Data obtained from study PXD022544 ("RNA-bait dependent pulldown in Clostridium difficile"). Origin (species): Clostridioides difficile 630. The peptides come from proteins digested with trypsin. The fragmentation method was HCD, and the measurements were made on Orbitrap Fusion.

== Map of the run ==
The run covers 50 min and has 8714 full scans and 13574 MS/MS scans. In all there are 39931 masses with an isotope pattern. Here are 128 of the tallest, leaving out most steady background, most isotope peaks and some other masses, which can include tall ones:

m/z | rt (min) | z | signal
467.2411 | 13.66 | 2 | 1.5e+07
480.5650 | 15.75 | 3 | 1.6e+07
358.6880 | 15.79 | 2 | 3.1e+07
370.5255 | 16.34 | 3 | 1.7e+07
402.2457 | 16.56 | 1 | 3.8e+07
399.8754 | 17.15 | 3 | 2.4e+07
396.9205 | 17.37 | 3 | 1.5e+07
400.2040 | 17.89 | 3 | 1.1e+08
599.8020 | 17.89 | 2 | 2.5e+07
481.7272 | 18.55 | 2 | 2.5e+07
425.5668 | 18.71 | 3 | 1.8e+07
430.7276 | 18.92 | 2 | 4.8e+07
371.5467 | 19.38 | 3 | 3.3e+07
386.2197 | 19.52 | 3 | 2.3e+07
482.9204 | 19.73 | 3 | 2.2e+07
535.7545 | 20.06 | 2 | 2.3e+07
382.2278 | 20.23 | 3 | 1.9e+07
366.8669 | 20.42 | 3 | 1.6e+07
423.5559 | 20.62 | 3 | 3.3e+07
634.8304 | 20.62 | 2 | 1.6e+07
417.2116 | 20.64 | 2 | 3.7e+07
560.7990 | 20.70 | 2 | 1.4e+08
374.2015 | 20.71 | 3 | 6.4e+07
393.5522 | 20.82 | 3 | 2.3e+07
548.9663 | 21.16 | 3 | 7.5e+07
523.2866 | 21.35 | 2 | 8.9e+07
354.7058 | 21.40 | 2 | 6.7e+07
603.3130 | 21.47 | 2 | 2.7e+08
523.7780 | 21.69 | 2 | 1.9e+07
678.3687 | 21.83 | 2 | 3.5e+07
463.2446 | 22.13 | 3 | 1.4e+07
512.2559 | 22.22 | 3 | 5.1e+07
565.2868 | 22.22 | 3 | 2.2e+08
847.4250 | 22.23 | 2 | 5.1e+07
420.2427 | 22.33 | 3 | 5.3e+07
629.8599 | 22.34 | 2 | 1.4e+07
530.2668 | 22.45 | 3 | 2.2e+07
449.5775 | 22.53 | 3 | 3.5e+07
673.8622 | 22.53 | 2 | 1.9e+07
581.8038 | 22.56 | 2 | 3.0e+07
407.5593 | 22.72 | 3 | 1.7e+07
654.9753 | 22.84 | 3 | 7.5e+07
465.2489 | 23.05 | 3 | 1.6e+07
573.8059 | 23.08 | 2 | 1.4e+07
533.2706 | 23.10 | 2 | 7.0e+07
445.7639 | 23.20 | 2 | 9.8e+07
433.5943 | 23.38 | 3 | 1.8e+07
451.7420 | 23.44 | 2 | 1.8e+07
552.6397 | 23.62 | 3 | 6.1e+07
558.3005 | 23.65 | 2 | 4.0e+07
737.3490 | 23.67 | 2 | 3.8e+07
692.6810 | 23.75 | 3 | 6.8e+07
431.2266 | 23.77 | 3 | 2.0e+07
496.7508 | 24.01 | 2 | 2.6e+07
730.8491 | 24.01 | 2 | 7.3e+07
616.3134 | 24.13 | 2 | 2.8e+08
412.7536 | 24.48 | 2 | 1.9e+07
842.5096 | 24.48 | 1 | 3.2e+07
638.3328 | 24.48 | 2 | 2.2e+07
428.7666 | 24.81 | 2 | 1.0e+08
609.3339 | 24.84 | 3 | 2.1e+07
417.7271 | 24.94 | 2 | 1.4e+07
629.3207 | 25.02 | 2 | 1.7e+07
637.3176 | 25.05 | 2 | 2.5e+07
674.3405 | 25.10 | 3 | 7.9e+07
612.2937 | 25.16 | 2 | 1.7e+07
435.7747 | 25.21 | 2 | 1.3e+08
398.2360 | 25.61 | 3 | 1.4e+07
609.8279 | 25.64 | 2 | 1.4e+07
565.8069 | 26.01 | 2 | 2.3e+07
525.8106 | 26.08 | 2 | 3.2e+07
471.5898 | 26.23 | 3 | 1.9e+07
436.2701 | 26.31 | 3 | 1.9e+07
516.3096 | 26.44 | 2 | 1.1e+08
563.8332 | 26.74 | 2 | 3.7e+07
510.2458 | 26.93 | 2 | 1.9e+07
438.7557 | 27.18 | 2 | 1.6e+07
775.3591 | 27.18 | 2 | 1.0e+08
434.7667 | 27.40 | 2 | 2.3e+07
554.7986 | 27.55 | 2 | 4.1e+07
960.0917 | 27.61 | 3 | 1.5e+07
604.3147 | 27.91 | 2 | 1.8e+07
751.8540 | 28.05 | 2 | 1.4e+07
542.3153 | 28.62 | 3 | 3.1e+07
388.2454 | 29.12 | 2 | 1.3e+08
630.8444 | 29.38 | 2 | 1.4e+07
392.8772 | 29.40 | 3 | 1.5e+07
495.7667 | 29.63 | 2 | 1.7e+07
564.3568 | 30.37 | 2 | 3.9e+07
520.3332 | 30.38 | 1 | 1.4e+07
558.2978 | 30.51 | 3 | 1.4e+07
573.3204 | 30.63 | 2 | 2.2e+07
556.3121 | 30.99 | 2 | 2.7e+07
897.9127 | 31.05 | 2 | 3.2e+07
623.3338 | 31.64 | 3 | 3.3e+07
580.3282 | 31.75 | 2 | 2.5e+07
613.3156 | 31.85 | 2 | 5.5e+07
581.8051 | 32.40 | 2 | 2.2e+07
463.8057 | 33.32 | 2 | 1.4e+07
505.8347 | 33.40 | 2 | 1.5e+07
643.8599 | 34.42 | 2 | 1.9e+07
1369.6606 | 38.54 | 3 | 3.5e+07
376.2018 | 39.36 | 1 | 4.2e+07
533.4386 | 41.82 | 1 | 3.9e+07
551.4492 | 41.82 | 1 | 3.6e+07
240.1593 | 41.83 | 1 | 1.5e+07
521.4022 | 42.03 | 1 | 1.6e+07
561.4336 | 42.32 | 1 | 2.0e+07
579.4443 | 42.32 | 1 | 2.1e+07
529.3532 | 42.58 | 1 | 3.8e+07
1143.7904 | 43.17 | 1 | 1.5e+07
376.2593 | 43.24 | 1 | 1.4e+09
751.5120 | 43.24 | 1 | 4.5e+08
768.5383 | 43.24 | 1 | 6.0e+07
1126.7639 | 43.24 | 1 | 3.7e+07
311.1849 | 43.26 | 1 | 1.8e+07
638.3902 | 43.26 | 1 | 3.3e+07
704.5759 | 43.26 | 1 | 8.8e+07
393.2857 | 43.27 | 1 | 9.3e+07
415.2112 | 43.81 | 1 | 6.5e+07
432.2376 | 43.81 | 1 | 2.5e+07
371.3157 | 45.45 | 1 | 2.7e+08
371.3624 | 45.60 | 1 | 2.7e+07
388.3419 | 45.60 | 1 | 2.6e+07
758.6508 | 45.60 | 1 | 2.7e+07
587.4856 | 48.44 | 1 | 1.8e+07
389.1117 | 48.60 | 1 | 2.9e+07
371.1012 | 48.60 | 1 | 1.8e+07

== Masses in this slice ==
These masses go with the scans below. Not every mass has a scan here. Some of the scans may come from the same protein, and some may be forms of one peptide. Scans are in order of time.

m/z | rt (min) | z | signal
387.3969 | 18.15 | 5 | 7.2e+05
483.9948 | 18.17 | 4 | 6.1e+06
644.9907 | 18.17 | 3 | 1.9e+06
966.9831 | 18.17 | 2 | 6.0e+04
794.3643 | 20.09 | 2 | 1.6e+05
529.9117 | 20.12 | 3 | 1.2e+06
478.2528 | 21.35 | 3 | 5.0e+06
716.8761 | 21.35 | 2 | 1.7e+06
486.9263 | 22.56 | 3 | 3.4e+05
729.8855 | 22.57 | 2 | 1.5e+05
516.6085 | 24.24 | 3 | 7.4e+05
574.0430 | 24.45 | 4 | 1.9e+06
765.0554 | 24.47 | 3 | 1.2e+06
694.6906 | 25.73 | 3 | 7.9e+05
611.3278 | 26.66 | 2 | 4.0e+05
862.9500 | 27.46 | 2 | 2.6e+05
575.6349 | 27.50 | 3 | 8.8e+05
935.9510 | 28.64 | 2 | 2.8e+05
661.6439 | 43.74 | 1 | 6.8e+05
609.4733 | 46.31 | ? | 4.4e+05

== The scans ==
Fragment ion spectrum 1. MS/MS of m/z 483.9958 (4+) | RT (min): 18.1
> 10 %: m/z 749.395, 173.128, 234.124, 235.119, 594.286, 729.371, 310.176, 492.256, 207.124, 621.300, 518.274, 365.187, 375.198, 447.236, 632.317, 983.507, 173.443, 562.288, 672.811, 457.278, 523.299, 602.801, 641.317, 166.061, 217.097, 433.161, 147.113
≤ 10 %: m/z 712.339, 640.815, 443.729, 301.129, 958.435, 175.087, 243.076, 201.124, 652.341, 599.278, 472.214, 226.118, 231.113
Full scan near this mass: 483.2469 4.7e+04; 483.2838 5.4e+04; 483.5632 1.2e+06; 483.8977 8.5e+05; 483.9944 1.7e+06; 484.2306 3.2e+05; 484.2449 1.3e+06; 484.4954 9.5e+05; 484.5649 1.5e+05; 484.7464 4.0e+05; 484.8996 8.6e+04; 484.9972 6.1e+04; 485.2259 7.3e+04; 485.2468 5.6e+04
Call: SLKQFENKDNPNAHYK
How sure: 99%
Source protein: Cysteine synthase (cysK, Q186F0)
Fragment matches: 173.13 a(2), 594.29 b(10)-NH3^2, 729.37 y(6), 310.18 y(2), 518.27 y(4), 365.19 y(6)^2, 447.24 y(3), 632.32 y(5), 457.28 b(4), 602.80 b(10)^2, 147.11 y(1), 712.34 y(6)-NH3, 958.44 y(8), 201.12 b(2), 472.21 internal-NKDN
Probably co-isolated: NFGM(ox)PHPEGYRK [z=3] - 523.30 y(4), 652.34 y(5), 749.40 y(6), 983.51 y(8)

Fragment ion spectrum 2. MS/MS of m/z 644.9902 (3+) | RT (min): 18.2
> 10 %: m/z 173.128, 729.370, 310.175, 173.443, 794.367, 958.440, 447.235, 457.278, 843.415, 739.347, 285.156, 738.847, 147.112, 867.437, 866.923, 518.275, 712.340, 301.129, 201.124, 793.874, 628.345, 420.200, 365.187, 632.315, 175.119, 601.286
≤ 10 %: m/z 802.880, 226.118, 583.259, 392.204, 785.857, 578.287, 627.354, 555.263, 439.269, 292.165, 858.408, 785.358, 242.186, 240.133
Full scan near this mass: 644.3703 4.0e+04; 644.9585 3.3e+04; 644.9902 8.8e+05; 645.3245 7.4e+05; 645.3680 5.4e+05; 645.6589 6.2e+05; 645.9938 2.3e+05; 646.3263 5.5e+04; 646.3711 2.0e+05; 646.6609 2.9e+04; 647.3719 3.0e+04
Same neutral mass as scan 1, in a different charge state and at about the same time. Shared peaks include scan 1's y(1), y(2), y(3), y(4), y(5), y(6), y(6)^2 and y(8).
Call: SLKQFENKDNPNAHYK
How sure: 99%
Source protein: Cysteine synthase (cysK, Q186F0)
Fragment matches: 173.13 a(2), 729.37 y(6), 310.18 y(2), 794.37 y(13)-NH3^2, 958.44 y(8), 447.24 y(3), 457.28 b(4), 843.42 y(7), 739.35 y(12)^2 13C, 738.85 y(12)^2, 147.11 y(1), 866.92 y(14)^2, 518.28 y(4), 712.34 y(6)-NH3, 301.13 internal-HY, 201.12 b(2), 793.87 y(13)-H2O^2, 420.20 internal-PNAH, 365.19 y(6)^2, 632.32 y(5), 802.88 y(13)^2, 583.26 internal-PNAHY, 578.29 y(14)^3, 439.27 b(4)-H2O, 292.17 y(2)-H2O, 858.41 y(14)-NH3^2, 242.19 internal-LK

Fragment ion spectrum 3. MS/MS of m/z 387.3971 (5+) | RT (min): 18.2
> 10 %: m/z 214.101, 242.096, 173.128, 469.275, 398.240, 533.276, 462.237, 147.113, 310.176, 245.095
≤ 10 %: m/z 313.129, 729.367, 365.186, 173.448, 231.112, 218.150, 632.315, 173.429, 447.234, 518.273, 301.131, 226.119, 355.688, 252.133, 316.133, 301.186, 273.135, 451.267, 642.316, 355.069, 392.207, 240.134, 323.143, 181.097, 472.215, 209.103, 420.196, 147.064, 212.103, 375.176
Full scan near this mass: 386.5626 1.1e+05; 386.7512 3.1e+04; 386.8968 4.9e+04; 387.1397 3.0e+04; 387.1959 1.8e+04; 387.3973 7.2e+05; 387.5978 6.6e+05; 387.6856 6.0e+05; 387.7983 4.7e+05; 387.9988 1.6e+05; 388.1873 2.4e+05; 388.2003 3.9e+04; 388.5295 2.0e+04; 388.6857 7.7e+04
The same neutral mass as scan 2, at another charge and at about the same time. Recurring here: scan 2's y(1), y(2), y(3), y(4), y(5), y(6) and y(6)^2.
Call: SLKQFENKDNPNAHYK
How sure: 90%
Source protein: Cysteine synthase (cysK, Q186F0)
Fragment matches: 173.13 a(2), 147.11 y(1), 310.18 y(2), 729.37 y(6), 365.19 y(6)^2, 632.32 y(5), 173.43 y(4)^3, 447.23 y(3), 518.27 y(4), 642.32 b(11)-H2O^2, 323.14 internal-NAH, 472.22 internal-NKDN, 420.20 internal-PNAH

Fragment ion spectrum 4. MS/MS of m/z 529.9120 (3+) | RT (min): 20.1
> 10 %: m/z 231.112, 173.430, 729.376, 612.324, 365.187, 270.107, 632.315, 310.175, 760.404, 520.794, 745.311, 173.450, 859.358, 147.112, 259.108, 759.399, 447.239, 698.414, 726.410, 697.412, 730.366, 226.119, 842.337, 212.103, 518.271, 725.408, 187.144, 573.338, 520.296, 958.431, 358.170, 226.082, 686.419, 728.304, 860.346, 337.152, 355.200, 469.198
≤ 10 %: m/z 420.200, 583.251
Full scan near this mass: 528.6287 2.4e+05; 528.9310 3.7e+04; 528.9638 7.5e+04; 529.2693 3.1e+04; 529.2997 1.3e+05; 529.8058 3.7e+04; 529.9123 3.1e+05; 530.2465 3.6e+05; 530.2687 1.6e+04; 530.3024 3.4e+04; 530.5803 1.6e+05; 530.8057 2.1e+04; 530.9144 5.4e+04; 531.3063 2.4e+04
Against scan 2, the neutral mass is about 345.23 Da lighter. Shared peaks include that scan's y(1), y(2), y(3), y(4), y(5), y(6), y(6)^2 and y(8).
Call: (pyro)-QFENKDNPNAHYK
How sure: 99%
Source protein: Cysteine synthase (cysK, Q186F0)
Fragment matches: 231.11 a(2), 729.38 y(6), 365.19 y(6)^2, 632.32 y(5), 310.18 y(2), 745.31 b(6), 859.36 b(7), 147.11 y(1), 259.11 b(2), 447.24 y(3), 842.34 b(7)-NH3, 212.10 internal-NP, 518.27 y(4), 958.43 y(8), 358.17 internal-NKD, 420.20 internal-PNAH

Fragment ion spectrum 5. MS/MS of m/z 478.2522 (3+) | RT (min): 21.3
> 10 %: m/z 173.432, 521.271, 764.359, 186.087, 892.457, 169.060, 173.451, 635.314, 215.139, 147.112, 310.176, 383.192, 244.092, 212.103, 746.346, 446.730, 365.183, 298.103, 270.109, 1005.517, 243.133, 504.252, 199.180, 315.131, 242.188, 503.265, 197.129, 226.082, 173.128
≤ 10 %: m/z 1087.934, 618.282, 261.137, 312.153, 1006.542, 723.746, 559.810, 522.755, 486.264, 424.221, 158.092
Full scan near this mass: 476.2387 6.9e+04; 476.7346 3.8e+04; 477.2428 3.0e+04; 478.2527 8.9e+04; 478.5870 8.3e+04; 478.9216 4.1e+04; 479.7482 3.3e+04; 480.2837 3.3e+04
Call: ANELLKENPNYK
How sure: 99%
Source protein: Cysteine synthase (cysK, Q186F0)
Fragment matches: 521.27 y(4), 764.36 y(6), 186.09 b(2), 892.46 y(7), 169.06 b(2)-NH3, 635.31 y(5), 215.14 internal-EL-CO, 147.11 y(1), 310.18 y(2), 244.09 internal-NE, 212.10 internal-NP, 746.35 y(6)-H2O, 446.73 y(7)^2, 298.10 b(3)-NH3, 1005.52 y(8), 243.13 internal-EL, 504.25 y(4)-NH3, 315.13 b(3), 242.19 internal-LK, 503.27 y(8)^2, 226.08 internal-NE-H2O, 618.28 y(5)-NH3, 261.14 y(4)^2, 559.81 y(9)^2, 424.22 y(3), 158.09 a(2)

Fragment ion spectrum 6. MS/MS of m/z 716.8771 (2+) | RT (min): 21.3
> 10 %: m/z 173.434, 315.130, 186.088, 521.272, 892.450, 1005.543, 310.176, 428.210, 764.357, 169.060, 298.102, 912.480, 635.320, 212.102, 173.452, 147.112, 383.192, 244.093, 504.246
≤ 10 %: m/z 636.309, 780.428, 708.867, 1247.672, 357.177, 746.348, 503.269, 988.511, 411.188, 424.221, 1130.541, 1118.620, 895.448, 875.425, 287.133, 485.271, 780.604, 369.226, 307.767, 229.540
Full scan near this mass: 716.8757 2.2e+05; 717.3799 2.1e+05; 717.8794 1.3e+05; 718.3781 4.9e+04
The same neutral mass as scan 5, at another charge and at about the same time. Recurring here: that scan's y(1), y(2), y(3), y(4), y(5), y(6), y(7) and y(8)^2.
Call: ANELLKENPNYK
How sure: 99%
Source protein: Cysteine synthase (cysK, Q186F0)
Fragment matches: 315.13 b(3), 186.09 b(2), 521.27 y(4), 892.45 y(7), 1005.54 y(8), 310.18 y(2), 428.21 b(4), 764.36 y(6), 169.06 b(2)-NH3, 298.10 b(3)-NH3, 912.48 b(8), 635.32 y(5), 212.10 internal-NP, 147.11 y(1), 244.09 internal-NE, 504.25 y(4)-NH3, 780.43 b(7)-H2O, 1247.67 y(10), 357.18 internal-NEL, 746.35 y(6)-H2O, 503.27 y(8)^2, 988.51 y(8)-NH3, 411.19 b(4)-NH3, 424.22 y(3), 1118.62 y(9), 895.45 b(8)-NH3, 875.43 y(7)-NH3, 287.13 a(3), 485.27 internal-LKEN

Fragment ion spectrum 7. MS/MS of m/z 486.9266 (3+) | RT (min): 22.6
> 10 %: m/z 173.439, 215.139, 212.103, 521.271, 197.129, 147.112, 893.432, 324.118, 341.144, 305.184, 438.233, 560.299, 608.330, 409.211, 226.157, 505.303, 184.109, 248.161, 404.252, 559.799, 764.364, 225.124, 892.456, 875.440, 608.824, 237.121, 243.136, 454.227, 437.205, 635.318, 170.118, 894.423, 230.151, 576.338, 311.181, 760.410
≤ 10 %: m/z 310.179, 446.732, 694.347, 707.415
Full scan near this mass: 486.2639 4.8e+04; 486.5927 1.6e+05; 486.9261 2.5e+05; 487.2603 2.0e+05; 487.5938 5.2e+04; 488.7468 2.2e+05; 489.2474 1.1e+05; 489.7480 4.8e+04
Relative to scan 6, this peptide measures about 26.02 Da heavier. The peaks in common include scan 6's y(1), y(2), y(4), y(5), y(6) and y(7). Moved by the same mass: scan 6's b(2) to 212.10, b(3) to 341.14, b(4) to 454.23.
Call: (+26)-ANELLKENPNYK
How sure: 85%
Source protein: Cysteine synthase (cysK, Q186F0)
Fragment matches: 212.10 b(2), 521.27 y(4), 147.11 y(1), 324.12 b(3)-NH3, 341.14 b(3), 184.11 a(2), 764.36 y(6), 892.46 y(7), 875.44 y(7)-NH3, 454.23 b(4), 437.21 b(4)-NH3, 635.32 y(5), 310.18 y(2), 446.73 y(7)^2

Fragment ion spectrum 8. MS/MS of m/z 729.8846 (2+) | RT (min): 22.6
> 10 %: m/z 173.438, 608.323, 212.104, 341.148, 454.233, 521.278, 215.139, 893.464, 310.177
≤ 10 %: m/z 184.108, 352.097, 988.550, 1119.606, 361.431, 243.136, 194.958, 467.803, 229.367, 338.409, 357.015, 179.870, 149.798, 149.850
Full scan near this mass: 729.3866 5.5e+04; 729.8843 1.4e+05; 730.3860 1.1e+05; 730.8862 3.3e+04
Call: (+26)-ANELLKENPNYK
How sure: 40%
Source protein: Cysteine synthase (cysK, Q186F0), if the peptide is right
Fragment matches: 212.10 b(2), 341.15 b(3), 454.23 b(4), 521.28 y(4), 310.18 y(2), 184.11 a(2)

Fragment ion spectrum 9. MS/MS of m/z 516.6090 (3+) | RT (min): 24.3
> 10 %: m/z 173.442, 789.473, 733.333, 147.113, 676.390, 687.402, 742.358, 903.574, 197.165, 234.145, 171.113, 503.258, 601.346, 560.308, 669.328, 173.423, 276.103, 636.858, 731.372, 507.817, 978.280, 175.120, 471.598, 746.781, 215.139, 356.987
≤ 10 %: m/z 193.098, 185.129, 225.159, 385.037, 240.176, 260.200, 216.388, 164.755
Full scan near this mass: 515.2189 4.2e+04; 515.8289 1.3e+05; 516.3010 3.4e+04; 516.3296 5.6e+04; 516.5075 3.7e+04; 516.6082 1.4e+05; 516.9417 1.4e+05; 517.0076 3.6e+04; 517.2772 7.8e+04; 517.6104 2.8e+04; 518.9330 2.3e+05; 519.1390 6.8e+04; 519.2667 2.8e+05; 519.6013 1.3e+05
Call: AGM(ox)AGSIEKANELLK
How sure: 85%
Source protein: Cysteine synthase (cysK, Q186F0)
Fragment matches: 733.33 b(8), 147.11 y(1), 687.40 y(6), 601.35 y(11)^2, 669.33 b(8)-CH4SO, 276.10 b(3), 636.86 y(12)^2, 260.20 y(2)

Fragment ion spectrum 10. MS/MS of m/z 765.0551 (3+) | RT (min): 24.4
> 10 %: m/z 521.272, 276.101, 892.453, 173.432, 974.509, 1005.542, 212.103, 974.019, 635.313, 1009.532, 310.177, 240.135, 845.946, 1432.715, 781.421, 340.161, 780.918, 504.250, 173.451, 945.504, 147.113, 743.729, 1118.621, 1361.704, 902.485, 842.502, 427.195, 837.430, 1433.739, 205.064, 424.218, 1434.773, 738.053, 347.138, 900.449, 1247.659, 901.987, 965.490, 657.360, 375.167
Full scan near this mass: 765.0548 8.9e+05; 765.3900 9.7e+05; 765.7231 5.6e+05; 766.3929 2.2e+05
Against scan 9, the neutral mass is about 745.34 Da heavier. Shared peaks include scan 9's b(3) and y(1). Moved by the same mass, divided by the ion's charge: that scan's y(2) to 1005.54 (y(8) here), y(11)^2 to 974.02 (y(17)^2 here), y(12)^2 to 1009.53 (y(18)^2 here).
Call: AGM(ox)AGSIEKANELLKENPNYK
How sure: 99%
Source protein: Cysteine synthase (cysK, Q186F0)
Fragment matches: 521.27 y(4), 276.10 b(3), 892.45 y(7), 1005.54 y(8), 212.10 b(3)-CH4SO, 974.02 y(17)^2, 635.31 y(5), 1009.53 y(18)^2, 310.18 y(2), 781.42 y(13)^2 13C, 340.16 b(5)-CH4SO, 780.92 y(13)^2, 504.25 y(4)-NH3, 945.50 y(16)^2, 147.11 y(1), 1118.62 y(9), 1361.70 y(11), 902.49 y(15)^2 13C, 427.20 b(6)-CH4SO, 205.06 internal-GM(ox), 424.22 y(3), 347.14 b(4), 1247.66 y(10), 901.99 y(15)^2, 965.49 y(17)-NH3^2, 375.17 internal-PNY

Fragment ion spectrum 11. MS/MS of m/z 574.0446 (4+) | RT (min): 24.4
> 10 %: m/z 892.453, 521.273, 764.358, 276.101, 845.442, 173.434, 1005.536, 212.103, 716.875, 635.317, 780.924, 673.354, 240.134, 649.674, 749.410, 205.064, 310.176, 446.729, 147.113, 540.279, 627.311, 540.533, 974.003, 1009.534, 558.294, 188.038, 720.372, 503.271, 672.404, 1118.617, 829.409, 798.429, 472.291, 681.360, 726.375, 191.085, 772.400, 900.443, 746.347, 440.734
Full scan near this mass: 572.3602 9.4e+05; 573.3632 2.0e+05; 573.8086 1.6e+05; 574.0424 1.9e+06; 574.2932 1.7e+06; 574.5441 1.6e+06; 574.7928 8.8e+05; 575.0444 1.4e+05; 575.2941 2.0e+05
Same neutral mass as scan 10, at another charge and at about the same time. The peaks in common include that scan's y(4), y(5), y(7), y(8), y(9), y(13)^2, y(17)^2 and y(18)^2.
Call: AGM(ox)AGSIEKANELLKENPNYK
How sure: 99%
Source protein: Cysteine synthase (cysK, Q186F0)
Fragment matches: 892.45 y(7), 521.27 y(4), 764.36 y(6), 276.10 b(3), 845.44 y(14)^2, 1005.54 y(8), 212.10 b(3)-CH4SO, 716.88 y(12)^2, 635.32 y(5), 780.92 y(13)^2, 673.35 y(18)^3, 649.67 y(17)^3, 205.06 internal-GM(ox), 310.18 y(2), 446.73 y(7)^2, 147.11 y(1), 540.28 b(7)-CH4SO, 974.00 y(17)^2, 1009.53 y(18)^2, 503.27 y(8)^2, 1118.62 y(9), 681.36 y(11)^2, 772.40 y(13)-NH3^2, 746.35 y(6)-H2O

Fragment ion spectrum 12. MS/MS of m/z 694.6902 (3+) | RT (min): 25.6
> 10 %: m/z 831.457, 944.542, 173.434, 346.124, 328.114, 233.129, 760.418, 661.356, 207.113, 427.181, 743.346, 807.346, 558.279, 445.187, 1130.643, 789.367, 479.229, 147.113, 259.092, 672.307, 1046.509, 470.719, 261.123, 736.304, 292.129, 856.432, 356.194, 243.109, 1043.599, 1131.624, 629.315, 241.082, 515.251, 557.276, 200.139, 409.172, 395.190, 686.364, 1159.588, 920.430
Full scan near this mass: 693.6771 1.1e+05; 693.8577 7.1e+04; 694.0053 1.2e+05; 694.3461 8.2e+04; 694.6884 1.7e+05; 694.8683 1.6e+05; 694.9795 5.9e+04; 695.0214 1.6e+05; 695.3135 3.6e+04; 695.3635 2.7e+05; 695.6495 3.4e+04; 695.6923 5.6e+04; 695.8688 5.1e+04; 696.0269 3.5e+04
Call: AYGANLVLTDGKAGM(ox)AGSIEK
How sure: 60%
Source protein: Cysteine synthase (cysK, Q186F0), if the peptide is right
Fragment matches: 207.11 a(2), 147.11 y(1), 292.13 b(3), 629.32 b(13)-NH3^2

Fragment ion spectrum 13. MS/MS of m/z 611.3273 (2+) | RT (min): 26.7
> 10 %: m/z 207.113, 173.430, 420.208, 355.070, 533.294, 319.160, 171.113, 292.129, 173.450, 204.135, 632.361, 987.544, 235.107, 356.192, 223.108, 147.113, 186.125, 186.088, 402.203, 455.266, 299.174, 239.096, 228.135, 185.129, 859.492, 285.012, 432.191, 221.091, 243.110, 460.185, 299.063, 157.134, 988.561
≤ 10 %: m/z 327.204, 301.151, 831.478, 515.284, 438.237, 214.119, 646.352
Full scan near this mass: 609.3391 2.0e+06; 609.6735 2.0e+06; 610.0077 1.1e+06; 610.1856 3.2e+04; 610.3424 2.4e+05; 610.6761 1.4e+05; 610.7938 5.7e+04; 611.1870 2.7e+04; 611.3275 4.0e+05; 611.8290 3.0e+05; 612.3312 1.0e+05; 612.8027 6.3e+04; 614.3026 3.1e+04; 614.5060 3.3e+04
Call: AYGANLVLTDGK
How sure: 99%
Source protein: Cysteine synthase (cysK, Q186F0)
Fragment matches: 207.11 a(2), 420.21 y(4), 533.29 y(5), 319.16 y(3), 292.13 b(3), 204.14 y(2), 632.36 y(6), 987.54 y(10), 235.11 b(2), 356.19 internal-GANL, 147.11 y(1), 186.13 y(2)-H2O, 186.09 internal-AN, 402.20 y(4)-H2O, 228.14 internal-NL, 859.49 y(8), 221.09 internal-YG, 243.11 internal-GAN, 460.19 b(5)-NH3, 327.20 internal-NLV, 301.15 y(3)-H2O, 515.28 y(5)-H2O

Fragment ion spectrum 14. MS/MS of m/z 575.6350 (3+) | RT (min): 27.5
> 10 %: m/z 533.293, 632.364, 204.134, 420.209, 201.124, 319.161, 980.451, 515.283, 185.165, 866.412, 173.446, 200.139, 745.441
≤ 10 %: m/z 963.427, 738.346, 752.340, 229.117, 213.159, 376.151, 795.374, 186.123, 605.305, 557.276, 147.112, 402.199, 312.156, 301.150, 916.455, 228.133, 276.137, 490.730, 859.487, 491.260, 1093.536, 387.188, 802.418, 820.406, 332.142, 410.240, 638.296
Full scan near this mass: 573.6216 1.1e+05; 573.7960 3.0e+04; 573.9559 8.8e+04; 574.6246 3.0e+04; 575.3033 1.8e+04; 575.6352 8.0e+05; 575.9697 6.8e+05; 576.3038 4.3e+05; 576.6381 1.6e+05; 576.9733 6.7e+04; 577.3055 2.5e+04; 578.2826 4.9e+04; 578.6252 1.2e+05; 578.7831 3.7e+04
Relative to scan 13, the neutral mass is about 503.24 Da heavier. Shared peaks include that scan's y(1), y(2), y(3), y(4), y(5), y(6) and y(8). Shifted by that mass: scan 13's b(2) to 738.35 (b(6) here), b(3) to 795.37 (b(7) here).
Call: DLM(ox)KAYGANLVLTDGK
How sure: 99%
Source protein: Cysteine synthase (cysK, Q186F0)
Fragment matches: 533.29 y(5), 632.36 y(6), 204.13 y(2), 420.21 y(4), 201.12 a(2), 319.16 y(3), 980.45 b(9), 515.28 y(5)-H2O, 185.17 internal-LV-CO, 866.41 b(8), 200.14 internal-KA, 745.44 y(7), 963.43 b(9)-NH3, 738.35 b(6), 229.12 b(2), 213.16 internal-LV, 376.15 b(3), 795.37 b(7), 186.12 y(2)-H2O, 557.28 b(5)-H2O, 147.11 y(1), 402.20 y(4)-H2O, 312.16 b(3)-CH4SO, 301.15 y(3)-H2O, 916.46 b(9)-CH4SO, 228.13 internal-NL, 276.14 internal-M(ox)K, 490.73 b(9)^2, 859.49 y(8), 1093.54 b(10), 387.19 internal-LTDG

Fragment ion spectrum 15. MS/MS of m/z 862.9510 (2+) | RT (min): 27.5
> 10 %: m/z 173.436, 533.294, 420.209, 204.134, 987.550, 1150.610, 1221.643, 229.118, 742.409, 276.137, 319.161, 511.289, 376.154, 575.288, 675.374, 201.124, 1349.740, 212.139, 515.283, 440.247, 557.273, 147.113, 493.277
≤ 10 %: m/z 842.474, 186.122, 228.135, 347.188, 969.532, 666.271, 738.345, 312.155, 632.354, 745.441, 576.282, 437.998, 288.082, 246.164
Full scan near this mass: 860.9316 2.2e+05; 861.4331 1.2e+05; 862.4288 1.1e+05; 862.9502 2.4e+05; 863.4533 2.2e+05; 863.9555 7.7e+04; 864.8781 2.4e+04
Same neutral mass as scan 14, in a different charge state and at about the same time. The peaks in common include scan 14's b(6), y(1), y(2), y(3), y(4), y(5), y(6) and y(7).
Call: DLM(ox)KAYGANLVLTDGK
How sure: 99%
Source protein: Cysteine synthase (cysK, Q186F0)
Fragment matches: 533.29 y(5), 420.21 y(4), 204.13 y(2), 987.55 y(10), 1150.61 y(11), 1221.64 y(12), 229.12 b(2), 276.14 internal-M(ox)K, 319.16 y(3), 511.29 b(5)-CH4SO, 376.15 b(3), 575.29 b(5), 675.37 y(13)^2, 201.12 a(2), 1349.74 y(13), 515.28 y(5)-H2O, 440.25 b(4)-CH4SO, 557.27 b(5)-H2O, 147.11 y(1), 842.47 y(8)-NH3, 186.12 y(2)-H2O, 228.14 internal-NL, 969.53 y(10)-H2O, 738.35 b(6), 312.16 b(3)-CH4SO, 632.35 y(6), 745.44 y(7)

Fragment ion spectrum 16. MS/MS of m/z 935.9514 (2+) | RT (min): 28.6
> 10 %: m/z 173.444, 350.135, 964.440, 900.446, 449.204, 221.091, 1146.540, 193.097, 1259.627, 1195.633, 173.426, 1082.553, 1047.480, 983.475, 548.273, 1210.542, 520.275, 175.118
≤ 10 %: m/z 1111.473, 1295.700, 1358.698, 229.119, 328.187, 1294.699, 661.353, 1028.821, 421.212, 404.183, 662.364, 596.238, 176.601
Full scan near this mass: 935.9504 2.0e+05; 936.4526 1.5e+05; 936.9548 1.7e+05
Call: GYEVVIVM(ox)PETM(ox)SVER
How sure: 99%
Source protein: Cysteine synthase (cysK, Q186F0)
Fragment matches: 350.14 b(3), 964.44 y(8), 900.45 y(8)-CH4SO, 449.20 b(4), 221.09 b(2), 1146.54 y(10)-CH4SO, 193.10 a(2), 1259.63 y(11)-CH4SO, 1047.48 y(9)-CH4SO, 548.27 b(5), 1210.54 y(10), 520.28 a(5), 175.12 y(1), 1111.47 y(9), 1358.70 y(12)-CH4SO, 328.19 internal-EVV, 661.35 b(6)

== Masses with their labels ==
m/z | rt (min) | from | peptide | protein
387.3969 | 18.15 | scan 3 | SLKQFENKDNPNAHYK | cysK
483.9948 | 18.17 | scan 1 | SLKQFENKDNPNAHYK | cysK
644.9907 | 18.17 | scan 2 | SLKQFENKDNPNAHYK | cysK
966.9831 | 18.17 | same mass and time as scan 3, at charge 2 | SLKQFENKDNPNAHYK | cysK
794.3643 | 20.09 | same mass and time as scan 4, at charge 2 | (pyro)-QFENKDNPNAHYK | cysK
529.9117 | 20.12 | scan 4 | (pyro)-QFENKDNPNAHYK | cysK
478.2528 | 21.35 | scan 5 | ANELLKENPNYK | cysK
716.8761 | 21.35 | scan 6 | ANELLKENPNYK | cysK
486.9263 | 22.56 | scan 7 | (+26)-ANELLKENPNYK | cysK
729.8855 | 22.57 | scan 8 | (+26)-ANELLKENPNYK (only a guess) | cysK, if the peptide is right
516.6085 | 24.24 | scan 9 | AGM(ox)AGSIEKANELLK | cysK
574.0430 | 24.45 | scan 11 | AGM(ox)AGSIEKANELLKENPNYK | cysK
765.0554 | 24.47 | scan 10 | AGM(ox)AGSIEKANELLKENPNYK | cysK
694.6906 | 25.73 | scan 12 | AYGANLVLTDGKAGM(ox)AGSIEK (uncertain) | cysK, if the peptide is right
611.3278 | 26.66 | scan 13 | AYGANLVLTDGK | cysK
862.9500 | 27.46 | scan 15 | DLM(ox)KAYGANLVLTDGK | cysK
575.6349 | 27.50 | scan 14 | DLM(ox)KAYGANLVLTDGK | cysK
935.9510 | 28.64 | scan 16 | GYEVVIVM(ox)PETM(ox)SVER | cysK
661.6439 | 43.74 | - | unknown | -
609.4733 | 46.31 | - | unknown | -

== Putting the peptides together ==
- Scans 1, 2, 3, 4, 5, 6, 7, 9, 10, 11, 13, 14, 15 and 16: 8 peptides of Cysteine synthase (cysK, Q186F0). These scans cover residues 87-102 and 104-156 of its 302 residues. Scans 8 and 12 may belong here too.